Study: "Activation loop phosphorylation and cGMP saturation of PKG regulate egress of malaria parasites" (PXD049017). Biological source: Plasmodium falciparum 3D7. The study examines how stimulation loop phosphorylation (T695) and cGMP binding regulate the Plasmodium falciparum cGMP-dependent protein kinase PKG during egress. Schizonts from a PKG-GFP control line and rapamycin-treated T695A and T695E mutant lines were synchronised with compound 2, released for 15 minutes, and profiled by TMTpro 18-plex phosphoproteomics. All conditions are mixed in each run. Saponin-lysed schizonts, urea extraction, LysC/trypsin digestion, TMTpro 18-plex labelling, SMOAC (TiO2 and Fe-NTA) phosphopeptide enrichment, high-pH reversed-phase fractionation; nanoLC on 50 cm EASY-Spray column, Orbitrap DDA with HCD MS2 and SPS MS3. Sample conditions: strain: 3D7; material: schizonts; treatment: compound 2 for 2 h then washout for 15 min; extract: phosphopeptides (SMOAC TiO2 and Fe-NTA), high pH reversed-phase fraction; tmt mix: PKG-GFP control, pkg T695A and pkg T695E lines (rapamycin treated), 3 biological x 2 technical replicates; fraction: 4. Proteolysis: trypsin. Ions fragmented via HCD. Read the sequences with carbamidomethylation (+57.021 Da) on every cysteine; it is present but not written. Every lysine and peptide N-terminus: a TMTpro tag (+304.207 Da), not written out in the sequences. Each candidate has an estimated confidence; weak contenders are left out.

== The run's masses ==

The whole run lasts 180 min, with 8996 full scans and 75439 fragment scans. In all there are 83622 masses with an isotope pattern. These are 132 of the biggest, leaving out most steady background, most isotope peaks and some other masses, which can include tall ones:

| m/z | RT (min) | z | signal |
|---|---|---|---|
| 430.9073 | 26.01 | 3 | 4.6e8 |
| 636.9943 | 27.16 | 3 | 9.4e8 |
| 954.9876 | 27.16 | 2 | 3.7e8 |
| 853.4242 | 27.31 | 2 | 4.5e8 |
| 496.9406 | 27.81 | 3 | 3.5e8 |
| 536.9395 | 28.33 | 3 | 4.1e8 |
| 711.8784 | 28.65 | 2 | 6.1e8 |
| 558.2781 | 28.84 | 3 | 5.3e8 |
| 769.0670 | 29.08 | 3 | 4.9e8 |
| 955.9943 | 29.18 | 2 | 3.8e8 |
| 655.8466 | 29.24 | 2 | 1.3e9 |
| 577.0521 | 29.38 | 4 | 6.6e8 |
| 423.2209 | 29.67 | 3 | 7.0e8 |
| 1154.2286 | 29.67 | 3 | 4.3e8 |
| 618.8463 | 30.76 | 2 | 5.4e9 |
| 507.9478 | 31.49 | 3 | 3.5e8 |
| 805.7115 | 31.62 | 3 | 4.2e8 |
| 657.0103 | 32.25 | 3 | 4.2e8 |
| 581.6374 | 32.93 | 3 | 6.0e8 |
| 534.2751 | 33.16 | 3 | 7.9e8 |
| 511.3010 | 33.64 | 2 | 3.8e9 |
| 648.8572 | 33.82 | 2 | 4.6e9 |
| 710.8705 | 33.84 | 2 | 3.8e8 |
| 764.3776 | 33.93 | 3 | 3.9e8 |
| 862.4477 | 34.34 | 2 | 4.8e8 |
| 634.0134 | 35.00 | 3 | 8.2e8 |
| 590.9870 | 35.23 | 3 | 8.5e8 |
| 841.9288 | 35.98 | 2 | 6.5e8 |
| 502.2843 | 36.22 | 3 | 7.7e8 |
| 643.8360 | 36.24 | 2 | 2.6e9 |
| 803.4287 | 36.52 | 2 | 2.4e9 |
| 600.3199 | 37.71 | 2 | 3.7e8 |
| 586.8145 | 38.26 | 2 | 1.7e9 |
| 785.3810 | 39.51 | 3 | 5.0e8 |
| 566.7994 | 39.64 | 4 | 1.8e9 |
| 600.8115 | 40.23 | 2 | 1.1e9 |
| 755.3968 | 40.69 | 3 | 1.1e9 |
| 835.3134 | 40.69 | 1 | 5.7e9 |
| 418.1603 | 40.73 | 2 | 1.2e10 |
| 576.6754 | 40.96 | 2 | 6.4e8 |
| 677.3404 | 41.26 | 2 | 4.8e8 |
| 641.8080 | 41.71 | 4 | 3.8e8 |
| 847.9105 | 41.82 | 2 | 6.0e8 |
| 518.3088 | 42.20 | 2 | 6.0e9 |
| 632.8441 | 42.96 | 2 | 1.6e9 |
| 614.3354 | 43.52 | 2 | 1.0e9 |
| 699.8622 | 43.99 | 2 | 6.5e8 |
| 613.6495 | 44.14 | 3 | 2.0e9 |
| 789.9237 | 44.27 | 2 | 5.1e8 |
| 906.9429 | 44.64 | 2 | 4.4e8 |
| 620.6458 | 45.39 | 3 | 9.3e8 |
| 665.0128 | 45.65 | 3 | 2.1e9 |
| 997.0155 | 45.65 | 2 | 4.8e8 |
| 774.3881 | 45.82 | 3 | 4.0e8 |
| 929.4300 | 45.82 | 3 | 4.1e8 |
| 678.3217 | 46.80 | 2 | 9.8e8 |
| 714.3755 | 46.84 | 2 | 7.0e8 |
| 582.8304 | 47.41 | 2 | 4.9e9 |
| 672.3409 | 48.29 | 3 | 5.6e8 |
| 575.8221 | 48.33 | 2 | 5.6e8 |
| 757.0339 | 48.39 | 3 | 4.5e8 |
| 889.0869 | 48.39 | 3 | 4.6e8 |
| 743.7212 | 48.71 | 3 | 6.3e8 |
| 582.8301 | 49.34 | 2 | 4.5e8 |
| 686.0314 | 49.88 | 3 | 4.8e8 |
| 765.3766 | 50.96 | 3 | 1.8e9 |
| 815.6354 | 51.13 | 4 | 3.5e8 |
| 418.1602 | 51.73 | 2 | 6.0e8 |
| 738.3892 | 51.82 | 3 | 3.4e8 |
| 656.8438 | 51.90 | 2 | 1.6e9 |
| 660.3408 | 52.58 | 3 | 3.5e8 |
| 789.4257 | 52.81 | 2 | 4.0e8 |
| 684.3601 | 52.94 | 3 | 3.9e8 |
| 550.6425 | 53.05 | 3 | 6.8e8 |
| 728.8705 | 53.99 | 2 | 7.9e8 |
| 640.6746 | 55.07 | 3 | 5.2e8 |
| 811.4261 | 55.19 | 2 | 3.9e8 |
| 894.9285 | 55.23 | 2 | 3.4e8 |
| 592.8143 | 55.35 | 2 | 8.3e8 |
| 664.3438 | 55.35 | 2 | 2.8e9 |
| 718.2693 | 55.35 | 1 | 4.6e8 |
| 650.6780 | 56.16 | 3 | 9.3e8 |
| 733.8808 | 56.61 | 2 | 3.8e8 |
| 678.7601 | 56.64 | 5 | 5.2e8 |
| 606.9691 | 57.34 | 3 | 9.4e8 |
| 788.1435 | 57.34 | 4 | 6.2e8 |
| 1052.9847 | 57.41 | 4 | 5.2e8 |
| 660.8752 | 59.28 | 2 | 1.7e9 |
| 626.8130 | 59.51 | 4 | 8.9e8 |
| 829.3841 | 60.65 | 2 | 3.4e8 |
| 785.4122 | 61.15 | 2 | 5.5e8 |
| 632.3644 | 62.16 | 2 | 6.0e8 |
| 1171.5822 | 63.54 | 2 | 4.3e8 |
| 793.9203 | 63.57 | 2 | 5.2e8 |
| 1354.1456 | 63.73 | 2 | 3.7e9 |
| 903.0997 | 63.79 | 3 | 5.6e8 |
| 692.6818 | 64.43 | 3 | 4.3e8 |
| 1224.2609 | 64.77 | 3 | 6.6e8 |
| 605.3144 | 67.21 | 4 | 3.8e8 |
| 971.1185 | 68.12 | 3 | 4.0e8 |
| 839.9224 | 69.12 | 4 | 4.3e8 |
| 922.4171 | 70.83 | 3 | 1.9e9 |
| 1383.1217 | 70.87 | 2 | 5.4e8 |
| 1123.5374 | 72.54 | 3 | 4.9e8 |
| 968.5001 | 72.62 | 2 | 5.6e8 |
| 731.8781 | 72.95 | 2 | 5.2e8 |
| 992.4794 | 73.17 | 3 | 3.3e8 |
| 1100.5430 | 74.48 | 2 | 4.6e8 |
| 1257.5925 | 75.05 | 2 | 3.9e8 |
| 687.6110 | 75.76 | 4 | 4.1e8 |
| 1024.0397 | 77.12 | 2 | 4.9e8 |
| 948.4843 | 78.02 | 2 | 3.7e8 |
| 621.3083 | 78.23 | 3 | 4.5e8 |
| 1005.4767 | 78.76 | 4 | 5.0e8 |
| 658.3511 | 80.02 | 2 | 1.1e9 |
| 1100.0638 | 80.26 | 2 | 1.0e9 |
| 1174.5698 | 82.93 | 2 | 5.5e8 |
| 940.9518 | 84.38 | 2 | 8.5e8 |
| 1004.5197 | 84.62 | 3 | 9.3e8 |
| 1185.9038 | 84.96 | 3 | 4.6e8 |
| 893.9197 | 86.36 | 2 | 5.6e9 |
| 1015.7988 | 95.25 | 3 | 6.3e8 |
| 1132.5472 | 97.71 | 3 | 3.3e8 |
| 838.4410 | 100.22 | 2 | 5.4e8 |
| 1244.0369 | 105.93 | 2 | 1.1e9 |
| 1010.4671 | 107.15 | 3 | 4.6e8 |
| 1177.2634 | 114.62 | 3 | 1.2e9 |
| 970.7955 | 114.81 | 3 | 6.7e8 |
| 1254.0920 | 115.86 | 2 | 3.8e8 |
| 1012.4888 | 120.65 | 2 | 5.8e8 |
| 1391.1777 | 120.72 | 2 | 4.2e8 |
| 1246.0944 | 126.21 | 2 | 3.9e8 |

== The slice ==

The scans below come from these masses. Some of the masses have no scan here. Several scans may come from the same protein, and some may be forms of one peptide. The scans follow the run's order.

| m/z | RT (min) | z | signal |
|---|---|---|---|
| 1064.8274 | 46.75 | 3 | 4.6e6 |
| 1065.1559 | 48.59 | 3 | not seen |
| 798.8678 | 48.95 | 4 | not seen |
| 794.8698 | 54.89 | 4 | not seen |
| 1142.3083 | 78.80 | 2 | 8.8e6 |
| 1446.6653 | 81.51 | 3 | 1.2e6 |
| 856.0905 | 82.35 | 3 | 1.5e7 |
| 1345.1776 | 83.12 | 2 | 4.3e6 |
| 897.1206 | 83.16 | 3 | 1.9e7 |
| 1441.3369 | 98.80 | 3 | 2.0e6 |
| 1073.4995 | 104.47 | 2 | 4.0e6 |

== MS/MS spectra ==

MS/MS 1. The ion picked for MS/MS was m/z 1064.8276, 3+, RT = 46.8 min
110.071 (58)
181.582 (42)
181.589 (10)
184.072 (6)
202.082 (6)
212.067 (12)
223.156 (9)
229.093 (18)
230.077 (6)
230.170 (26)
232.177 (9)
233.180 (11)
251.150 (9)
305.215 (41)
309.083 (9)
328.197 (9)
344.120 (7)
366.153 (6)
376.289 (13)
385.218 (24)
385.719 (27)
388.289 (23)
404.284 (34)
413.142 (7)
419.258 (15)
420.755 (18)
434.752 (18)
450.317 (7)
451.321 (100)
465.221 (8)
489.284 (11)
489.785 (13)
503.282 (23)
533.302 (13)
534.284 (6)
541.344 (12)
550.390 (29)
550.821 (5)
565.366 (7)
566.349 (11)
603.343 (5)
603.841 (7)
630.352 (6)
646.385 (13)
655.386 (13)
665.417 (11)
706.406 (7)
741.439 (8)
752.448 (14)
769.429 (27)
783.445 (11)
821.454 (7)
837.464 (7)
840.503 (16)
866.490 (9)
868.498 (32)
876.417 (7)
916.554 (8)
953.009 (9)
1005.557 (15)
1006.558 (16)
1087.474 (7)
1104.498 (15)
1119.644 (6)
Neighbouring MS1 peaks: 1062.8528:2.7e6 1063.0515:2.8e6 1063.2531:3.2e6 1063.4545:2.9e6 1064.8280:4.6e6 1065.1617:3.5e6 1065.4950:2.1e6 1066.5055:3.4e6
What it could be:
1. VHNNVHISANSNDGTS[+79.9663]YNNGM[+15.9949]DK (prob. 25%)
2. VHNNVHISANSNDGTSY[+79.9663]NNGM[+15.9949]DK (prob. 25%)
3. VHNNVHISANS[+79.9663]NDGTSYNNGM[+15.9949]DK (prob. 20%)
4. VHNNVHISANSNDGT[+79.9663]SYNNGM[+15.9949]DK (prob. 15%)
5. other (prob. 15%)
From: Kelch domain-containing protein, putative (PF3D7_1468100, Q8IKF6)
Fragment ions (best match): 110.071: imm H | 184.072: NS-H2O internal | 202.082: NS internal | 223.156: HI-CO internal | 229.093: NN internal | 230.077: ND internal | 251.150: HI internal | 305.215: whole tag | 328.197: b3++ | 366.153: HNN internal | 376.289: a1+ | 385.218: b4++ | 404.284: b1+ | 434.752: b5++ | 451.321: y1+ | 465.221: HNNV internal | 503.282: b6++ | 541.344: b2+ | 550.821: b7-H2O++ | 566.349: y2+ | 603.343: b8++ | 603.841: b8++ isotope | 655.386: b3+ | 706.406: y4-CH4SO+ | 741.439: a4+ | 769.429: b4+ | 840.503: a5+ | 868.498: b5+ | 1005.557: b6+ | 1006.558: b6+ isotope

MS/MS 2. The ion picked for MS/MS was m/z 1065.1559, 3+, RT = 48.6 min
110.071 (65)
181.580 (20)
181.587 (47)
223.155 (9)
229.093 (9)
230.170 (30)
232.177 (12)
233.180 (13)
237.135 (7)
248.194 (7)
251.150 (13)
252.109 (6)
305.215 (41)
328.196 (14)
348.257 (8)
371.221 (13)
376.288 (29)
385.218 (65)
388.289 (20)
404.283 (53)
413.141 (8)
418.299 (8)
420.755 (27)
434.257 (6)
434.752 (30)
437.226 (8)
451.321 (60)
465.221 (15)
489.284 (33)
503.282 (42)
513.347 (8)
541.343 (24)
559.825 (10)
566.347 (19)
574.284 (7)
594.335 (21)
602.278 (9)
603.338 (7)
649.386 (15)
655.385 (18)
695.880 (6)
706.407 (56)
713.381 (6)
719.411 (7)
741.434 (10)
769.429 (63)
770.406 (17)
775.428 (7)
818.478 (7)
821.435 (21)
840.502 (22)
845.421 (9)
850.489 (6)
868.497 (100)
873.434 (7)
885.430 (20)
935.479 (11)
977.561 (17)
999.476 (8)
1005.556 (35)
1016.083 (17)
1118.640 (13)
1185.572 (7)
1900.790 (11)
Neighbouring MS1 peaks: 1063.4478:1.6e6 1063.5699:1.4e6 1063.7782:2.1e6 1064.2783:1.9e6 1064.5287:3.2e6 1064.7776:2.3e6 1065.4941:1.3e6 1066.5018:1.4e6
What it could be:
1. VHNNVHISANS[+79.9663]NDGTSYNN[+0.9840]GM[+15.9949]DK (prob. 90%)
From: Kelch domain-containing protein, putative (PF3D7_1468100, Q8IKF6)
Fragment ions: 110.071: imm H | 223.155: HI-CO internal | 229.093: NN internal | 237.135: VH internal | 251.150: HI internal | 252.109: HN internal | 305.215: whole tag | 328.196: b3++ | 376.288: a1+ | 385.218: b4++ | 404.283: b1+ | 434.752: b5++ | 451.321: y1+ | 465.221: HNNV internal | 503.282: b6++ | 513.347: a2+ | 541.343: b2+ | 559.825: b7++ | 566.347: y2+ | 594.335: b8-H2O++ | 603.338: b8++ | 649.386: y3-CH4SO+ | 655.385: b3+ | 695.880: b10++ | 706.407: y4-CH4SO+ | 713.381: y3+ | 741.434: a4+ | 769.429: b4+ | 770.406: y4+ | 821.435: y5-CH4SO+ | 840.502: a5+ | 850.489: b5-H2O+ | 868.497: b5+ | 873.434: b14-H3PO4++ | 885.430: y5+ | 935.479: y6-CH4SO+ | 977.561: a6+ | 999.476: y6+ | 1005.556: b6+ | 1118.640: b7+ | 1185.572: y8-CH4SO+

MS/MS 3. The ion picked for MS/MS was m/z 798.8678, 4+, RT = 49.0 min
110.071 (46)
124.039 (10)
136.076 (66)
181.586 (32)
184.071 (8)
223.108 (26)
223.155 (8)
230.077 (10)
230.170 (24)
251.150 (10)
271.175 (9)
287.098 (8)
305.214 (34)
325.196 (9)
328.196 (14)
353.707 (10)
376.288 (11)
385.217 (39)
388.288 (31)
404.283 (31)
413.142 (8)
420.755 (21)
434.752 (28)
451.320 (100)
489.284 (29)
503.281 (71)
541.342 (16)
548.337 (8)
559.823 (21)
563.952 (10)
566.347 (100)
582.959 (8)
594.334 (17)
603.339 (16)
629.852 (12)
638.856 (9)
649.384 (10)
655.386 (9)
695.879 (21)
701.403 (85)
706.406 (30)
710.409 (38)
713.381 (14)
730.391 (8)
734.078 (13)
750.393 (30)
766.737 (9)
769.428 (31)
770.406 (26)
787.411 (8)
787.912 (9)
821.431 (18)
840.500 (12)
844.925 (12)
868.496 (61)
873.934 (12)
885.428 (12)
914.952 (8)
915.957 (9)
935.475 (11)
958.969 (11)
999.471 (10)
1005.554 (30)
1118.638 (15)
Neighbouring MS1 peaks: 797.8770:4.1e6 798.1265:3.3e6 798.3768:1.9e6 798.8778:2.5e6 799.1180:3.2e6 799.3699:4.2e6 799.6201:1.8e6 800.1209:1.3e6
Compared with scan 2, this peptide measures about 1.00 Da lighter. Recurring here: scan 2's b7+, b7++, b8++, b10++, y1+, y2+, y3+ and y4+.
What it could be:
1. VHNNVHISANS[+79.9663]NDGTSYNNGM[+15.9949]DK (prob. 85%)
2. other (prob. 15%)
From: Kelch domain-containing protein, putative (PF3D7_1468100, Q8IKF6)
Fragment ions: 110.071: imm H | 136.076: imm Y | 223.155: HI-CO internal | 230.077: ND internal | 251.150: HI internal | 271.175: b2++ | 287.098: NDG internal | 305.214: whole tag | 328.196: b3++ | 376.288: a1+ | 385.217: b4++ | 404.283: b1+ | 434.752: b5++ | 451.320: y1+ | 503.281: b6++ | 541.342: b2+ | 548.337: y2-H2O+ | 559.823: b7++ | 566.347: y2+ | 594.334: b8-H2O++ | 603.339: b8++ | 629.852: b9-H2O++ | 638.856: b9++ | 649.384: y3-CH4SO+ | 655.386: b3+ | 695.879: b10++ | 706.406: y4-CH4SO+ | 713.381: y3+ | 730.391: b11-H3PO4++ | 769.428: b4+ | 770.406: y4+ | 787.411: b12-H3PO4++ | 787.912: b12-H3PO4++ isotope | 840.500: a5+ | 844.925: b13-H3PO4++ | 868.496: b5+ | 1005.554: b6+ | 1118.638: b7+

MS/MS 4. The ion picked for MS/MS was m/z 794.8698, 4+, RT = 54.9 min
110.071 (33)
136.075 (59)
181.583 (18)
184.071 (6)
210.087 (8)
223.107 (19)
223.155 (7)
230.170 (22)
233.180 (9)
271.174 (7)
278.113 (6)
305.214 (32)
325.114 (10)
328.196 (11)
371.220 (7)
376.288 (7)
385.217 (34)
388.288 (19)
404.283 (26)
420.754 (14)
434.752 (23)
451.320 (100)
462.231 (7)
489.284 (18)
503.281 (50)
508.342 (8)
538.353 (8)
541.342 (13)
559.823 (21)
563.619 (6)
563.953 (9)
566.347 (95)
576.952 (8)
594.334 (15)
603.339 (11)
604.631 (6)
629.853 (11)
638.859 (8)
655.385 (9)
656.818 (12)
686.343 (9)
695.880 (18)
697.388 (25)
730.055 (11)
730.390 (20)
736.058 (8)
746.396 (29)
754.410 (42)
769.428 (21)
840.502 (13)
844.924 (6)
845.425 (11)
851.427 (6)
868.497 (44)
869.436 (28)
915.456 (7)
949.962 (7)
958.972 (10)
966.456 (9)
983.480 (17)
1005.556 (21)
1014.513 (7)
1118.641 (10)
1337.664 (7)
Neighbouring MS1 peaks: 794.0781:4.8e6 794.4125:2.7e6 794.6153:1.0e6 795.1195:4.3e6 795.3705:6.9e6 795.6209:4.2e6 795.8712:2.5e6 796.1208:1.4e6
Relative to scan 3, the neutral mass is about 15.99 Da lighter. The peaks in common include scan 3's b6++, b7+, b7++, b8++, b9++, b10++, y1+ and y2+. Moved by the same mass: scan 3's y3+ to 697.388, y4+ to 754.410.
What it could be:
1. VHNNVHISANS[+79.9663]NDGTSYNNGMDK (prob. 90%)
2. VHNNVHIS[+79.9663]ANSNDGTSYNNGMDK (prob. 5%)
From: Kelch domain-containing protein, putative (PF3D7_1468100, Q8IKF6)
Fragment ions (best match): 110.071: imm H | 136.075: imm Y | 271.174: b2++ | 278.113: YN internal | 305.214: whole tag | 328.196: b3++ | 376.288: a1+ | 385.217: b4++ | 404.283: b1+ | 434.752: b5++ | 451.320: y1+ | 503.281: b6++ | 541.342: b2+ | 559.823: b7++ | 566.347: y2+ | 594.334: b8-H2O++ | 603.339: b8++ | 629.853: b9-H2O++ | 638.859: b9++ | 655.385: b3+ | 695.880: b10++ | 697.388: y3+ | 730.390: b11-H3PO4++ | 754.410: y4+ | 769.428: b4+ | 840.502: a5+ | 844.924: b13-H3PO4++ | 845.425: b13-H3PO4++ isotope | 851.427: y5-NH3+ | 868.497: b5+ | 1005.556: b6+ | 1118.641: b7+

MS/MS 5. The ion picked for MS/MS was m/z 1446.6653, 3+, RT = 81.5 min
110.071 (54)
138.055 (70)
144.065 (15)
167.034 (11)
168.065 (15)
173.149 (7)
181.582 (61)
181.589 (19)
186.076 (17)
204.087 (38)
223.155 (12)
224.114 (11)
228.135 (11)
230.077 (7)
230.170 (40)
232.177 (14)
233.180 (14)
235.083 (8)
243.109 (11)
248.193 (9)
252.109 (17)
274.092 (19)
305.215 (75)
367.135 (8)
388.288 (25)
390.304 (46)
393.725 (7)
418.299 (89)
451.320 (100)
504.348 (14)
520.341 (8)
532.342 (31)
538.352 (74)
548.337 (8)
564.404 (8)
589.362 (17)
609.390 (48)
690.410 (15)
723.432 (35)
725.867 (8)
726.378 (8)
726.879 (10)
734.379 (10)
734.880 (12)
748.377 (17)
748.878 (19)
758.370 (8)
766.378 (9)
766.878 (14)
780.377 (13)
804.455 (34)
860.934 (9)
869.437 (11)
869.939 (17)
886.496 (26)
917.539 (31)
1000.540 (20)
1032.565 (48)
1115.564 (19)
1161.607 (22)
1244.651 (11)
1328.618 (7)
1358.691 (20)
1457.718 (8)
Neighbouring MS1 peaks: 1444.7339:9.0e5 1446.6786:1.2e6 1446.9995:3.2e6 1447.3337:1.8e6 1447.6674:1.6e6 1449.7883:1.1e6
What it could be:
1. INGTNIDEM[+15.9949]NHIENQLNS[+79.9663]SNNQLNDDNYNASK (prob. 50%)
2. INGTNIDEM[+15.9949]NHIENQLNSS[+79.9663]NNQLNDDNYNASK (prob. 50%)
From: Kelch domain-containing protein, putative (PF3D7_1468100, Q8IKF6)
Fragment ions (best match): 110.071: imm H | 224.114: NH-CO internal | 228.135: NI internal | 230.077: ND internal | 243.109: NQ internal | 252.109: NH internal | 305.215: whole tag | 390.304: a1+ | 418.299: b1+ | 451.320: y1+ | 504.348: a2+ | 520.341: y2-H2O+ | 532.342: b2+ | 538.352: y2+ | 589.362: b3+ | 609.390: y3+ | 690.410: b4+ | 723.432: y4+ | 780.377: b11++ | 804.455: b5+ | 886.496: y5+ | 917.539: b6+ | 1000.540: y6+ | 1032.565: b7+ | 1115.564: y7+ | 1161.607: b8+ | 1244.651: b9-CH4SO+ | 1358.691: b10-CH4SO+ | 1457.718: y10+

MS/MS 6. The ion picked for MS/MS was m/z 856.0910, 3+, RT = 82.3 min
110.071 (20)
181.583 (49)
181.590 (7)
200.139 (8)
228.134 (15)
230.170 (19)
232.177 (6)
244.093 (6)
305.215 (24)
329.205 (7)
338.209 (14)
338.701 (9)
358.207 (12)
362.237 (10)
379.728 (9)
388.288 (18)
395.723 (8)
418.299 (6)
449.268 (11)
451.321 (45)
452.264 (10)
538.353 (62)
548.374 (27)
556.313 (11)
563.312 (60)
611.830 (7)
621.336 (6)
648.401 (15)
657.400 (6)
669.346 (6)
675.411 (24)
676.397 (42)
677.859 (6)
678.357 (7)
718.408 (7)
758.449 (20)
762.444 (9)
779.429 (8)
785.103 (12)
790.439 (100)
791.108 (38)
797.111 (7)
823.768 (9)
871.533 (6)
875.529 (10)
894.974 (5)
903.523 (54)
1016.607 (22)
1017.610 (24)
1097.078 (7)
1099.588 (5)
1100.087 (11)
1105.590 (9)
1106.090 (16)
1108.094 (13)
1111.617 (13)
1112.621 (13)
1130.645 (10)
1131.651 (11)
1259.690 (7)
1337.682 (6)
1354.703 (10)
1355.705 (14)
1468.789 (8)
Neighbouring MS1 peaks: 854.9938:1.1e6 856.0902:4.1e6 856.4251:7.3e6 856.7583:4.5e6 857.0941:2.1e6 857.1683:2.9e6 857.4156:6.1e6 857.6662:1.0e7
What it could be:
1. GSNINIINEGS[+79.9663]NLT[+79.9663]HSK (prob. 99%)
From: Kelch domain-containing protein, putative (PF3D7_1468100, Q8IKF6)
Fragment ions: 110.071: imm H | 200.139: NI-CO internal | 228.134: NI internal | 244.093: NE internal | 305.215: whole tag | 329.205: y3-H2O++ | 338.209: y3++ | 362.237: b1+ | 379.728: y4-H3PO4++ | 449.268: b2+ | 451.321: y1+ | 538.353: y2+ | 563.312: b3+ | 648.401: a4+ | 657.400: y3-H2O+ | 675.411: y3+ | 676.397: b4+ | 758.449: y4-H3PO4+ | 762.444: a5+ | 790.439: b5+ | 871.533: y5-H3PO4+ | 875.529: a6+ | 903.523: b6+ | 1016.607: b7+ | 1017.610: b7+ isotope | 1130.645: b8+ | 1131.651: b8+ isotope | 1259.690: b9+

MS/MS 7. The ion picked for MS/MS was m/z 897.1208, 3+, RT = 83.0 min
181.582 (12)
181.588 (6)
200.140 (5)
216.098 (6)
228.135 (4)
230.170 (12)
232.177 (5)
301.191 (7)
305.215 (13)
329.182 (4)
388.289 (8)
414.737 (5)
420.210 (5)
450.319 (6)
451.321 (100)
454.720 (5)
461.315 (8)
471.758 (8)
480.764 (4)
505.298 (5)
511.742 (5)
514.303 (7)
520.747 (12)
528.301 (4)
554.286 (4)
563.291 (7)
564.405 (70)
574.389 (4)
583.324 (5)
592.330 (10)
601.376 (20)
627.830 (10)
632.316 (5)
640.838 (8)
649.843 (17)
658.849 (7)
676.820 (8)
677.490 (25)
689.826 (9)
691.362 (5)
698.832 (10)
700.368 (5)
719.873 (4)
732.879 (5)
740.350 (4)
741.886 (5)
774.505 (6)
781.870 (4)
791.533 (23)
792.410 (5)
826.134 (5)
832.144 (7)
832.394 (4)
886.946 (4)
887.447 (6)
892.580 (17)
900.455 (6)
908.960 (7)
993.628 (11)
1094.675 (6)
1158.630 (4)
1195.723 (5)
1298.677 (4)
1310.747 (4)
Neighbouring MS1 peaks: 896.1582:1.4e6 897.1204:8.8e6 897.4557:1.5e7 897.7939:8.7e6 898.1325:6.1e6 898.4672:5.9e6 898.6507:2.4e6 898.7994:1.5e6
What it could be:
1. RAS[+79.9663]GT[+79.9663]SNLQDTTTTNLIK (prob. 85%)
2. RAS[+79.9663]GTS[+79.9663]NLQDTTTTNLIK (prob. 15%)
From: Kelch domain-containing protein, putative (PF3D7_1468100, Q8IKF6)
Fragment ions (best match): 200.140: NL-CO internal | 216.098: TN internal | 228.135: NL internal | 301.191: b3-H3PO4++ | 305.215: whole tag | 329.182: TNL internal | 420.210: b5-H3PO4++ | 451.321: y1+ | 461.315: b1+ | 520.747: b7-H3PO4++ | 564.405: y2+ | 601.376: b3-H3PO4+ | 677.490: y3+ | 698.832: b10-H3PO4++ | 774.505: y4-NH3+ | 791.533: y4+ | 892.580: y5+ | 993.628: y6+ | 1094.675: y7+ | 1195.723: y8+ | 1310.747: y9+

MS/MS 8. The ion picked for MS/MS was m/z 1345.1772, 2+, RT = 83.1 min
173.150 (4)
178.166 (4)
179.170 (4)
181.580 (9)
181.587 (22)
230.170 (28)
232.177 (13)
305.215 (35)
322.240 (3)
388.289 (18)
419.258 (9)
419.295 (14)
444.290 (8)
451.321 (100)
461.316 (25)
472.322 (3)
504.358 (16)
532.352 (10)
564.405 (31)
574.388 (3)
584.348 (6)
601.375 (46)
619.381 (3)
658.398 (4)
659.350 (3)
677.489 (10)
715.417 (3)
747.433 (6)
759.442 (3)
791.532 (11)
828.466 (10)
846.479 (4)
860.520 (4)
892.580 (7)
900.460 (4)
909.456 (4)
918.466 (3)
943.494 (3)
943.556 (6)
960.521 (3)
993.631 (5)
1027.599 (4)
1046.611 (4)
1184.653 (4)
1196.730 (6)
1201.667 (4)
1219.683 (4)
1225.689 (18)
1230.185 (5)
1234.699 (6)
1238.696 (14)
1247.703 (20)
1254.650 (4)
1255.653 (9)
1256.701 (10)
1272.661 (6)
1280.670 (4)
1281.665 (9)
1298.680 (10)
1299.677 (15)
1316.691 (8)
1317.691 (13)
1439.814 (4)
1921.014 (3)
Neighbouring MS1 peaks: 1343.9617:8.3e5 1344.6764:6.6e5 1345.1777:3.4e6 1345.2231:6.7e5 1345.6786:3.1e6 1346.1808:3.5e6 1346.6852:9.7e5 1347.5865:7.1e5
What it could be:
1. RAS[+79.9663]GTSNLQDT[+79.9663]TTTNLIK (prob. 25%)
2. RASGTS[+79.9663]NLQDT[+79.9663]TTTNLIK (prob. 20%)
3. RAS[+79.9663]GTSNLQDTT[+79.9663]TTNLIK (prob. 15%)
4. RASGT[+79.9663]SNLQDT[+79.9663]TTTNLIK (prob. 15%)
5. other (prob. 25%)
From: Kelch domain-containing protein, putative (PF3D7_1468100, Q8IKF6), if the peptide is right
Fragment ions (best match): 305.215: whole tag | 451.321: y1+ | 461.316: b1+ | 504.358: a2+ | 532.352: b2+ | 564.405: y2+ | 601.375: b3-H3PO4+ | 658.398: b4-H3PO4+ | 677.489: y3+ | 759.442: b5-H3PO4+ | 791.532: y4+ | 846.479: b6-H3PO4+ | 892.580: y5+ | 960.521: b7-H3PO4+ | 993.631: y6+ | 1201.667: b9-H3PO4+ | 1316.691: b10-H3PO4+ | 1317.691: b10-H3PO4+ isotope

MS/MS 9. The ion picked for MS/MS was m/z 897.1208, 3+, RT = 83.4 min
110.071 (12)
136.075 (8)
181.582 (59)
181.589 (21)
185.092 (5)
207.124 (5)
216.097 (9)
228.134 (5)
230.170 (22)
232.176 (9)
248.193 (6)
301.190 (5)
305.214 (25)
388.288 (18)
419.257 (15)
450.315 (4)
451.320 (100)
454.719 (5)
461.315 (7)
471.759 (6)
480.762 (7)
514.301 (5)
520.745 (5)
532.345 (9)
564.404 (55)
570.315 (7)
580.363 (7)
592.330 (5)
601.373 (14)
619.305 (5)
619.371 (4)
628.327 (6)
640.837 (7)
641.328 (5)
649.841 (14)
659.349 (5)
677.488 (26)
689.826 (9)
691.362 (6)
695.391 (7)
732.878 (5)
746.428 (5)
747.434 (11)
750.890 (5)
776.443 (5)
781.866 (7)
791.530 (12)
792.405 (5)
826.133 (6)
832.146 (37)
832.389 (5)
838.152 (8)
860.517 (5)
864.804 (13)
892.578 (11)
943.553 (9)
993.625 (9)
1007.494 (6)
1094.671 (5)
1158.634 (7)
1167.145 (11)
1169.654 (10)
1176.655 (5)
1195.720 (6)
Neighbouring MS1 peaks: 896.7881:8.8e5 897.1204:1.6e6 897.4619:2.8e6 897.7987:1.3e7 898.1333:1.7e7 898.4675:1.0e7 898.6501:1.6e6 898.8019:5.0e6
Same precursor as scan 7 and at about the same time. A modification may sit on another residue here, which would move the fragments between the two sites. Recurring here: that scan's y1+, y2+, y3+, y4+, y5+, y6+, y7+ and y8+.
What it could be:
1. RAS[+79.9663]GTS[+79.9663]NLQDTTTTNLIK (prob. 70%)
2. RAS[+79.9663]GT[+79.9663]SNLQDTTTTNLIK (prob. 25%)
From: Kelch domain-containing protein, putative (PF3D7_1468100, Q8IKF6)
Fragment ions (best match): 301.190: b3-H3PO4++ | 305.214: whole tag | 451.320: y1+ | 461.315: b1+ | 520.745: b7-H3PO4++ | 564.404: y2+ | 601.373: b3-H3PO4+ | 677.488: y3+ | 776.443: y11++ | 791.530: y4+ | 892.578: y5+ | 993.625: y6+ | 1094.671: y7+ | 1195.720: y8+

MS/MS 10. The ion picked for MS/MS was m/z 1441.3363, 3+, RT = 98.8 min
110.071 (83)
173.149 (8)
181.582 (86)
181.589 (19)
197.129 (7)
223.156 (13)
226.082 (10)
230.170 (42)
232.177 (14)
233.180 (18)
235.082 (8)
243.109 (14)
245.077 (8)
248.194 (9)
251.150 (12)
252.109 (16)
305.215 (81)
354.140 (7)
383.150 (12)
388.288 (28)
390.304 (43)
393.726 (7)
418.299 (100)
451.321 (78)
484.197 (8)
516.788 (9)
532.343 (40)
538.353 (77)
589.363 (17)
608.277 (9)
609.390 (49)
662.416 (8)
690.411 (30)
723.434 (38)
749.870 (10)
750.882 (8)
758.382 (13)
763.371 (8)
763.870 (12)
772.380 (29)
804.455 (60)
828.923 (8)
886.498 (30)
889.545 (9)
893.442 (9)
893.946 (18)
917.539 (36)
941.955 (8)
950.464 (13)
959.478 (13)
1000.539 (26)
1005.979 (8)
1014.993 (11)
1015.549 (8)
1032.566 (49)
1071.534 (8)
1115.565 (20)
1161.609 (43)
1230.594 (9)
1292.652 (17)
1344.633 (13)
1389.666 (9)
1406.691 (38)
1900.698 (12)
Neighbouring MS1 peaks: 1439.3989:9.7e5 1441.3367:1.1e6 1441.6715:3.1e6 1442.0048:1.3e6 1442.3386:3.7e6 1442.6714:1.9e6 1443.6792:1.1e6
What it could be:
1. INGTNIDEMNHIENQLNS[+79.9663]SNNQLNDDNYNASK (prob. 50%)
2. INGTNIDEMNHIENQLNSS[+79.9663]NNQLNDDNYNASK (prob. 50%)
From: Kelch domain-containing protein, putative (PF3D7_1468100, Q8IKF6)
Fragment ions (best match): 110.071: imm H | 223.156: HI-CO internal | 243.109: NQ internal | 245.077: DE internal | 251.150: HI internal | 252.109: NH internal | 305.215: whole tag | 383.150: MNH internal | 390.304: a1+ | 418.299: b1+ | 451.321: y1+ | 532.343: b2+ | 538.353: y2+ | 589.363: b3+ | 609.390: y3+ | 662.416: a4+ | 690.411: b4+ | 723.434: y4+ | 763.371: b11-H2O++ | 763.870: b11-NH3++ | 772.380: b11++ | 804.455: b5+ | 828.923: b12++ | 886.498: y5+ | 889.545: a6+ | 893.442: b13++ | 893.946: b13++ isotope | 917.539: b6+ | 941.955: b14-NH3++ | 950.464: b14++ | 1000.539: y6+ | 1005.979: b15-NH3++ | 1015.549: b7-NH3+ | 1032.566: b7+ | 1115.565: y7+ | 1161.609: b8+ | 1230.594: y8+ | 1292.652: b9+ | 1344.633: y9+ | 1389.666: b10-NH3+ | 1406.691: b10+

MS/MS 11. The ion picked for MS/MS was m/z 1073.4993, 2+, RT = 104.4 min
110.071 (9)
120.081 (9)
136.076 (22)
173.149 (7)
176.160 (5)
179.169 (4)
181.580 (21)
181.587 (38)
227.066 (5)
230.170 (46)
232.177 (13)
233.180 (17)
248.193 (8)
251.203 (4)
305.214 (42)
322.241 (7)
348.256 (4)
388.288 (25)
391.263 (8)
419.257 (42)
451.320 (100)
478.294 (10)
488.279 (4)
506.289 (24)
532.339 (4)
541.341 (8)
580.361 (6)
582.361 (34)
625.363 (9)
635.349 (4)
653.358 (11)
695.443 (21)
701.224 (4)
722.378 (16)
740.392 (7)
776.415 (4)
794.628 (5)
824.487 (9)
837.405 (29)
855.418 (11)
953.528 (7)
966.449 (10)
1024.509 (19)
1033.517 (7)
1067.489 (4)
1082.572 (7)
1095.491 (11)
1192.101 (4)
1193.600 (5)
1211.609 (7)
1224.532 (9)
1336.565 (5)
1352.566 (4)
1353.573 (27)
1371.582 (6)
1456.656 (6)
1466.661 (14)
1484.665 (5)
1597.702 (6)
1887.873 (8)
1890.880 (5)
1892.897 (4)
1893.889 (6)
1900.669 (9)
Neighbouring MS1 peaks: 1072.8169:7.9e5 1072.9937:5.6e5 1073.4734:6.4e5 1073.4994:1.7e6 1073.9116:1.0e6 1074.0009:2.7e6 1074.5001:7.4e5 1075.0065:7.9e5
What it could be:
1. NSFS[+79.9663]DEEEELMK (prob. 99%)
From: Kelch domain-containing protein, putative (PF3D7_1468100, Q8IKF6)
Fragment ions: 120.081: imm F | 305.214: whole tag | 391.263: a1+ | 419.257: b1+ | 451.320: y1+ | 478.294: a2+ | 488.279: b2-H2O+ | 506.289: b2+ | 582.361: y2+ | 625.363: a3+ | 635.349: b3-H2O+ | 653.358: b3+ | 695.443: y3+ | 722.378: b4-H3PO4+ | 824.487: y4+ | 837.405: b5-H3PO4+ | 953.528: y5+ | 966.449: b6-H3PO4+ | 1024.509: precursor-H3PO4++ | 1082.572: y6+ | 1095.491: b7-H3PO4+ | 1193.600: y7-H2O+ | 1211.609: y7+ | 1224.532: b8-H3PO4+ | 1353.573: b9-H3PO4+ | 1466.661: b10-H3PO4+ | 1597.702: b11-H3PO4+

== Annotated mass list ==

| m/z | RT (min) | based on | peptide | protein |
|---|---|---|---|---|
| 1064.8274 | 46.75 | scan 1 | VHNNVHISANSNDGTS[+79.9663]YNNGM[+15.9949]DK (site uncertain) | Kelch domain-containing protein, putative (Q8IKF6) |
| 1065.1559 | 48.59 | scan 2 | VHNNVHISANS[+79.9663]NDGTSYNN[+0.9840]GM[+15.9949]DK | Kelch domain-containing protein, putative (Q8IKF6) |
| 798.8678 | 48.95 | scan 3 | VHNNVHISANS[+79.9663]NDGTSYNNGM[+15.9949]DK | Kelch domain-containing protein, putative (Q8IKF6) |
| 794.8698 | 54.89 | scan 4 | VHNNVHISANS[+79.9663]NDGTSYNNGMDK (site uncertain) | Kelch domain-containing protein, putative (Q8IKF6) |
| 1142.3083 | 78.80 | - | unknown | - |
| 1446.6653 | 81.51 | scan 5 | INGTNIDEM[+15.9949]NHIENQLNS[+79.9663]SNNQLNDDNYNASK (site uncertain) | Kelch domain-containing protein, putative (Q8IKF6) |
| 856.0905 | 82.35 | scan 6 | GSNINIINEGS[+79.9663]NLT[+79.9663]HSK | Kelch domain-containing protein, putative (Q8IKF6) |
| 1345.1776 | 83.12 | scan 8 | RAS[+79.9663]GTSNLQDT[+79.9663]TTTNLIK (only a guess) | Kelch domain-containing protein, putative (Q8IKF6), if the peptide is right |
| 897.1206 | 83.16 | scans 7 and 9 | RAS[+79.9663]GT[+79.9663]SNLQDTTTTNLIK (site uncertain) | Kelch domain-containing protein, putative (Q8IKF6) |
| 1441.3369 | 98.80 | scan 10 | INGTNIDEMNHIENQLNS[+79.9663]SNNQLNDDNYNASK (site uncertain) | Kelch domain-containing protein, putative (Q8IKF6) |
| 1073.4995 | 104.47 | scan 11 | NSFS[+79.9663]DEEEELMK | Kelch domain-containing protein, putative (Q8IKF6) |

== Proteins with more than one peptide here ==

- Scans 1, 2, 3, 4, 5, 6, 7, 9, 10 and 11: 5 peptides of Kelch domain-containing protein, putative (PF3D7_1468100, Q8IKF6). These scans cover residues 4-35, 195-211, 220-237, 764-775 and 1032-1054 of its 2558 residues. Scan 8 may belong here too.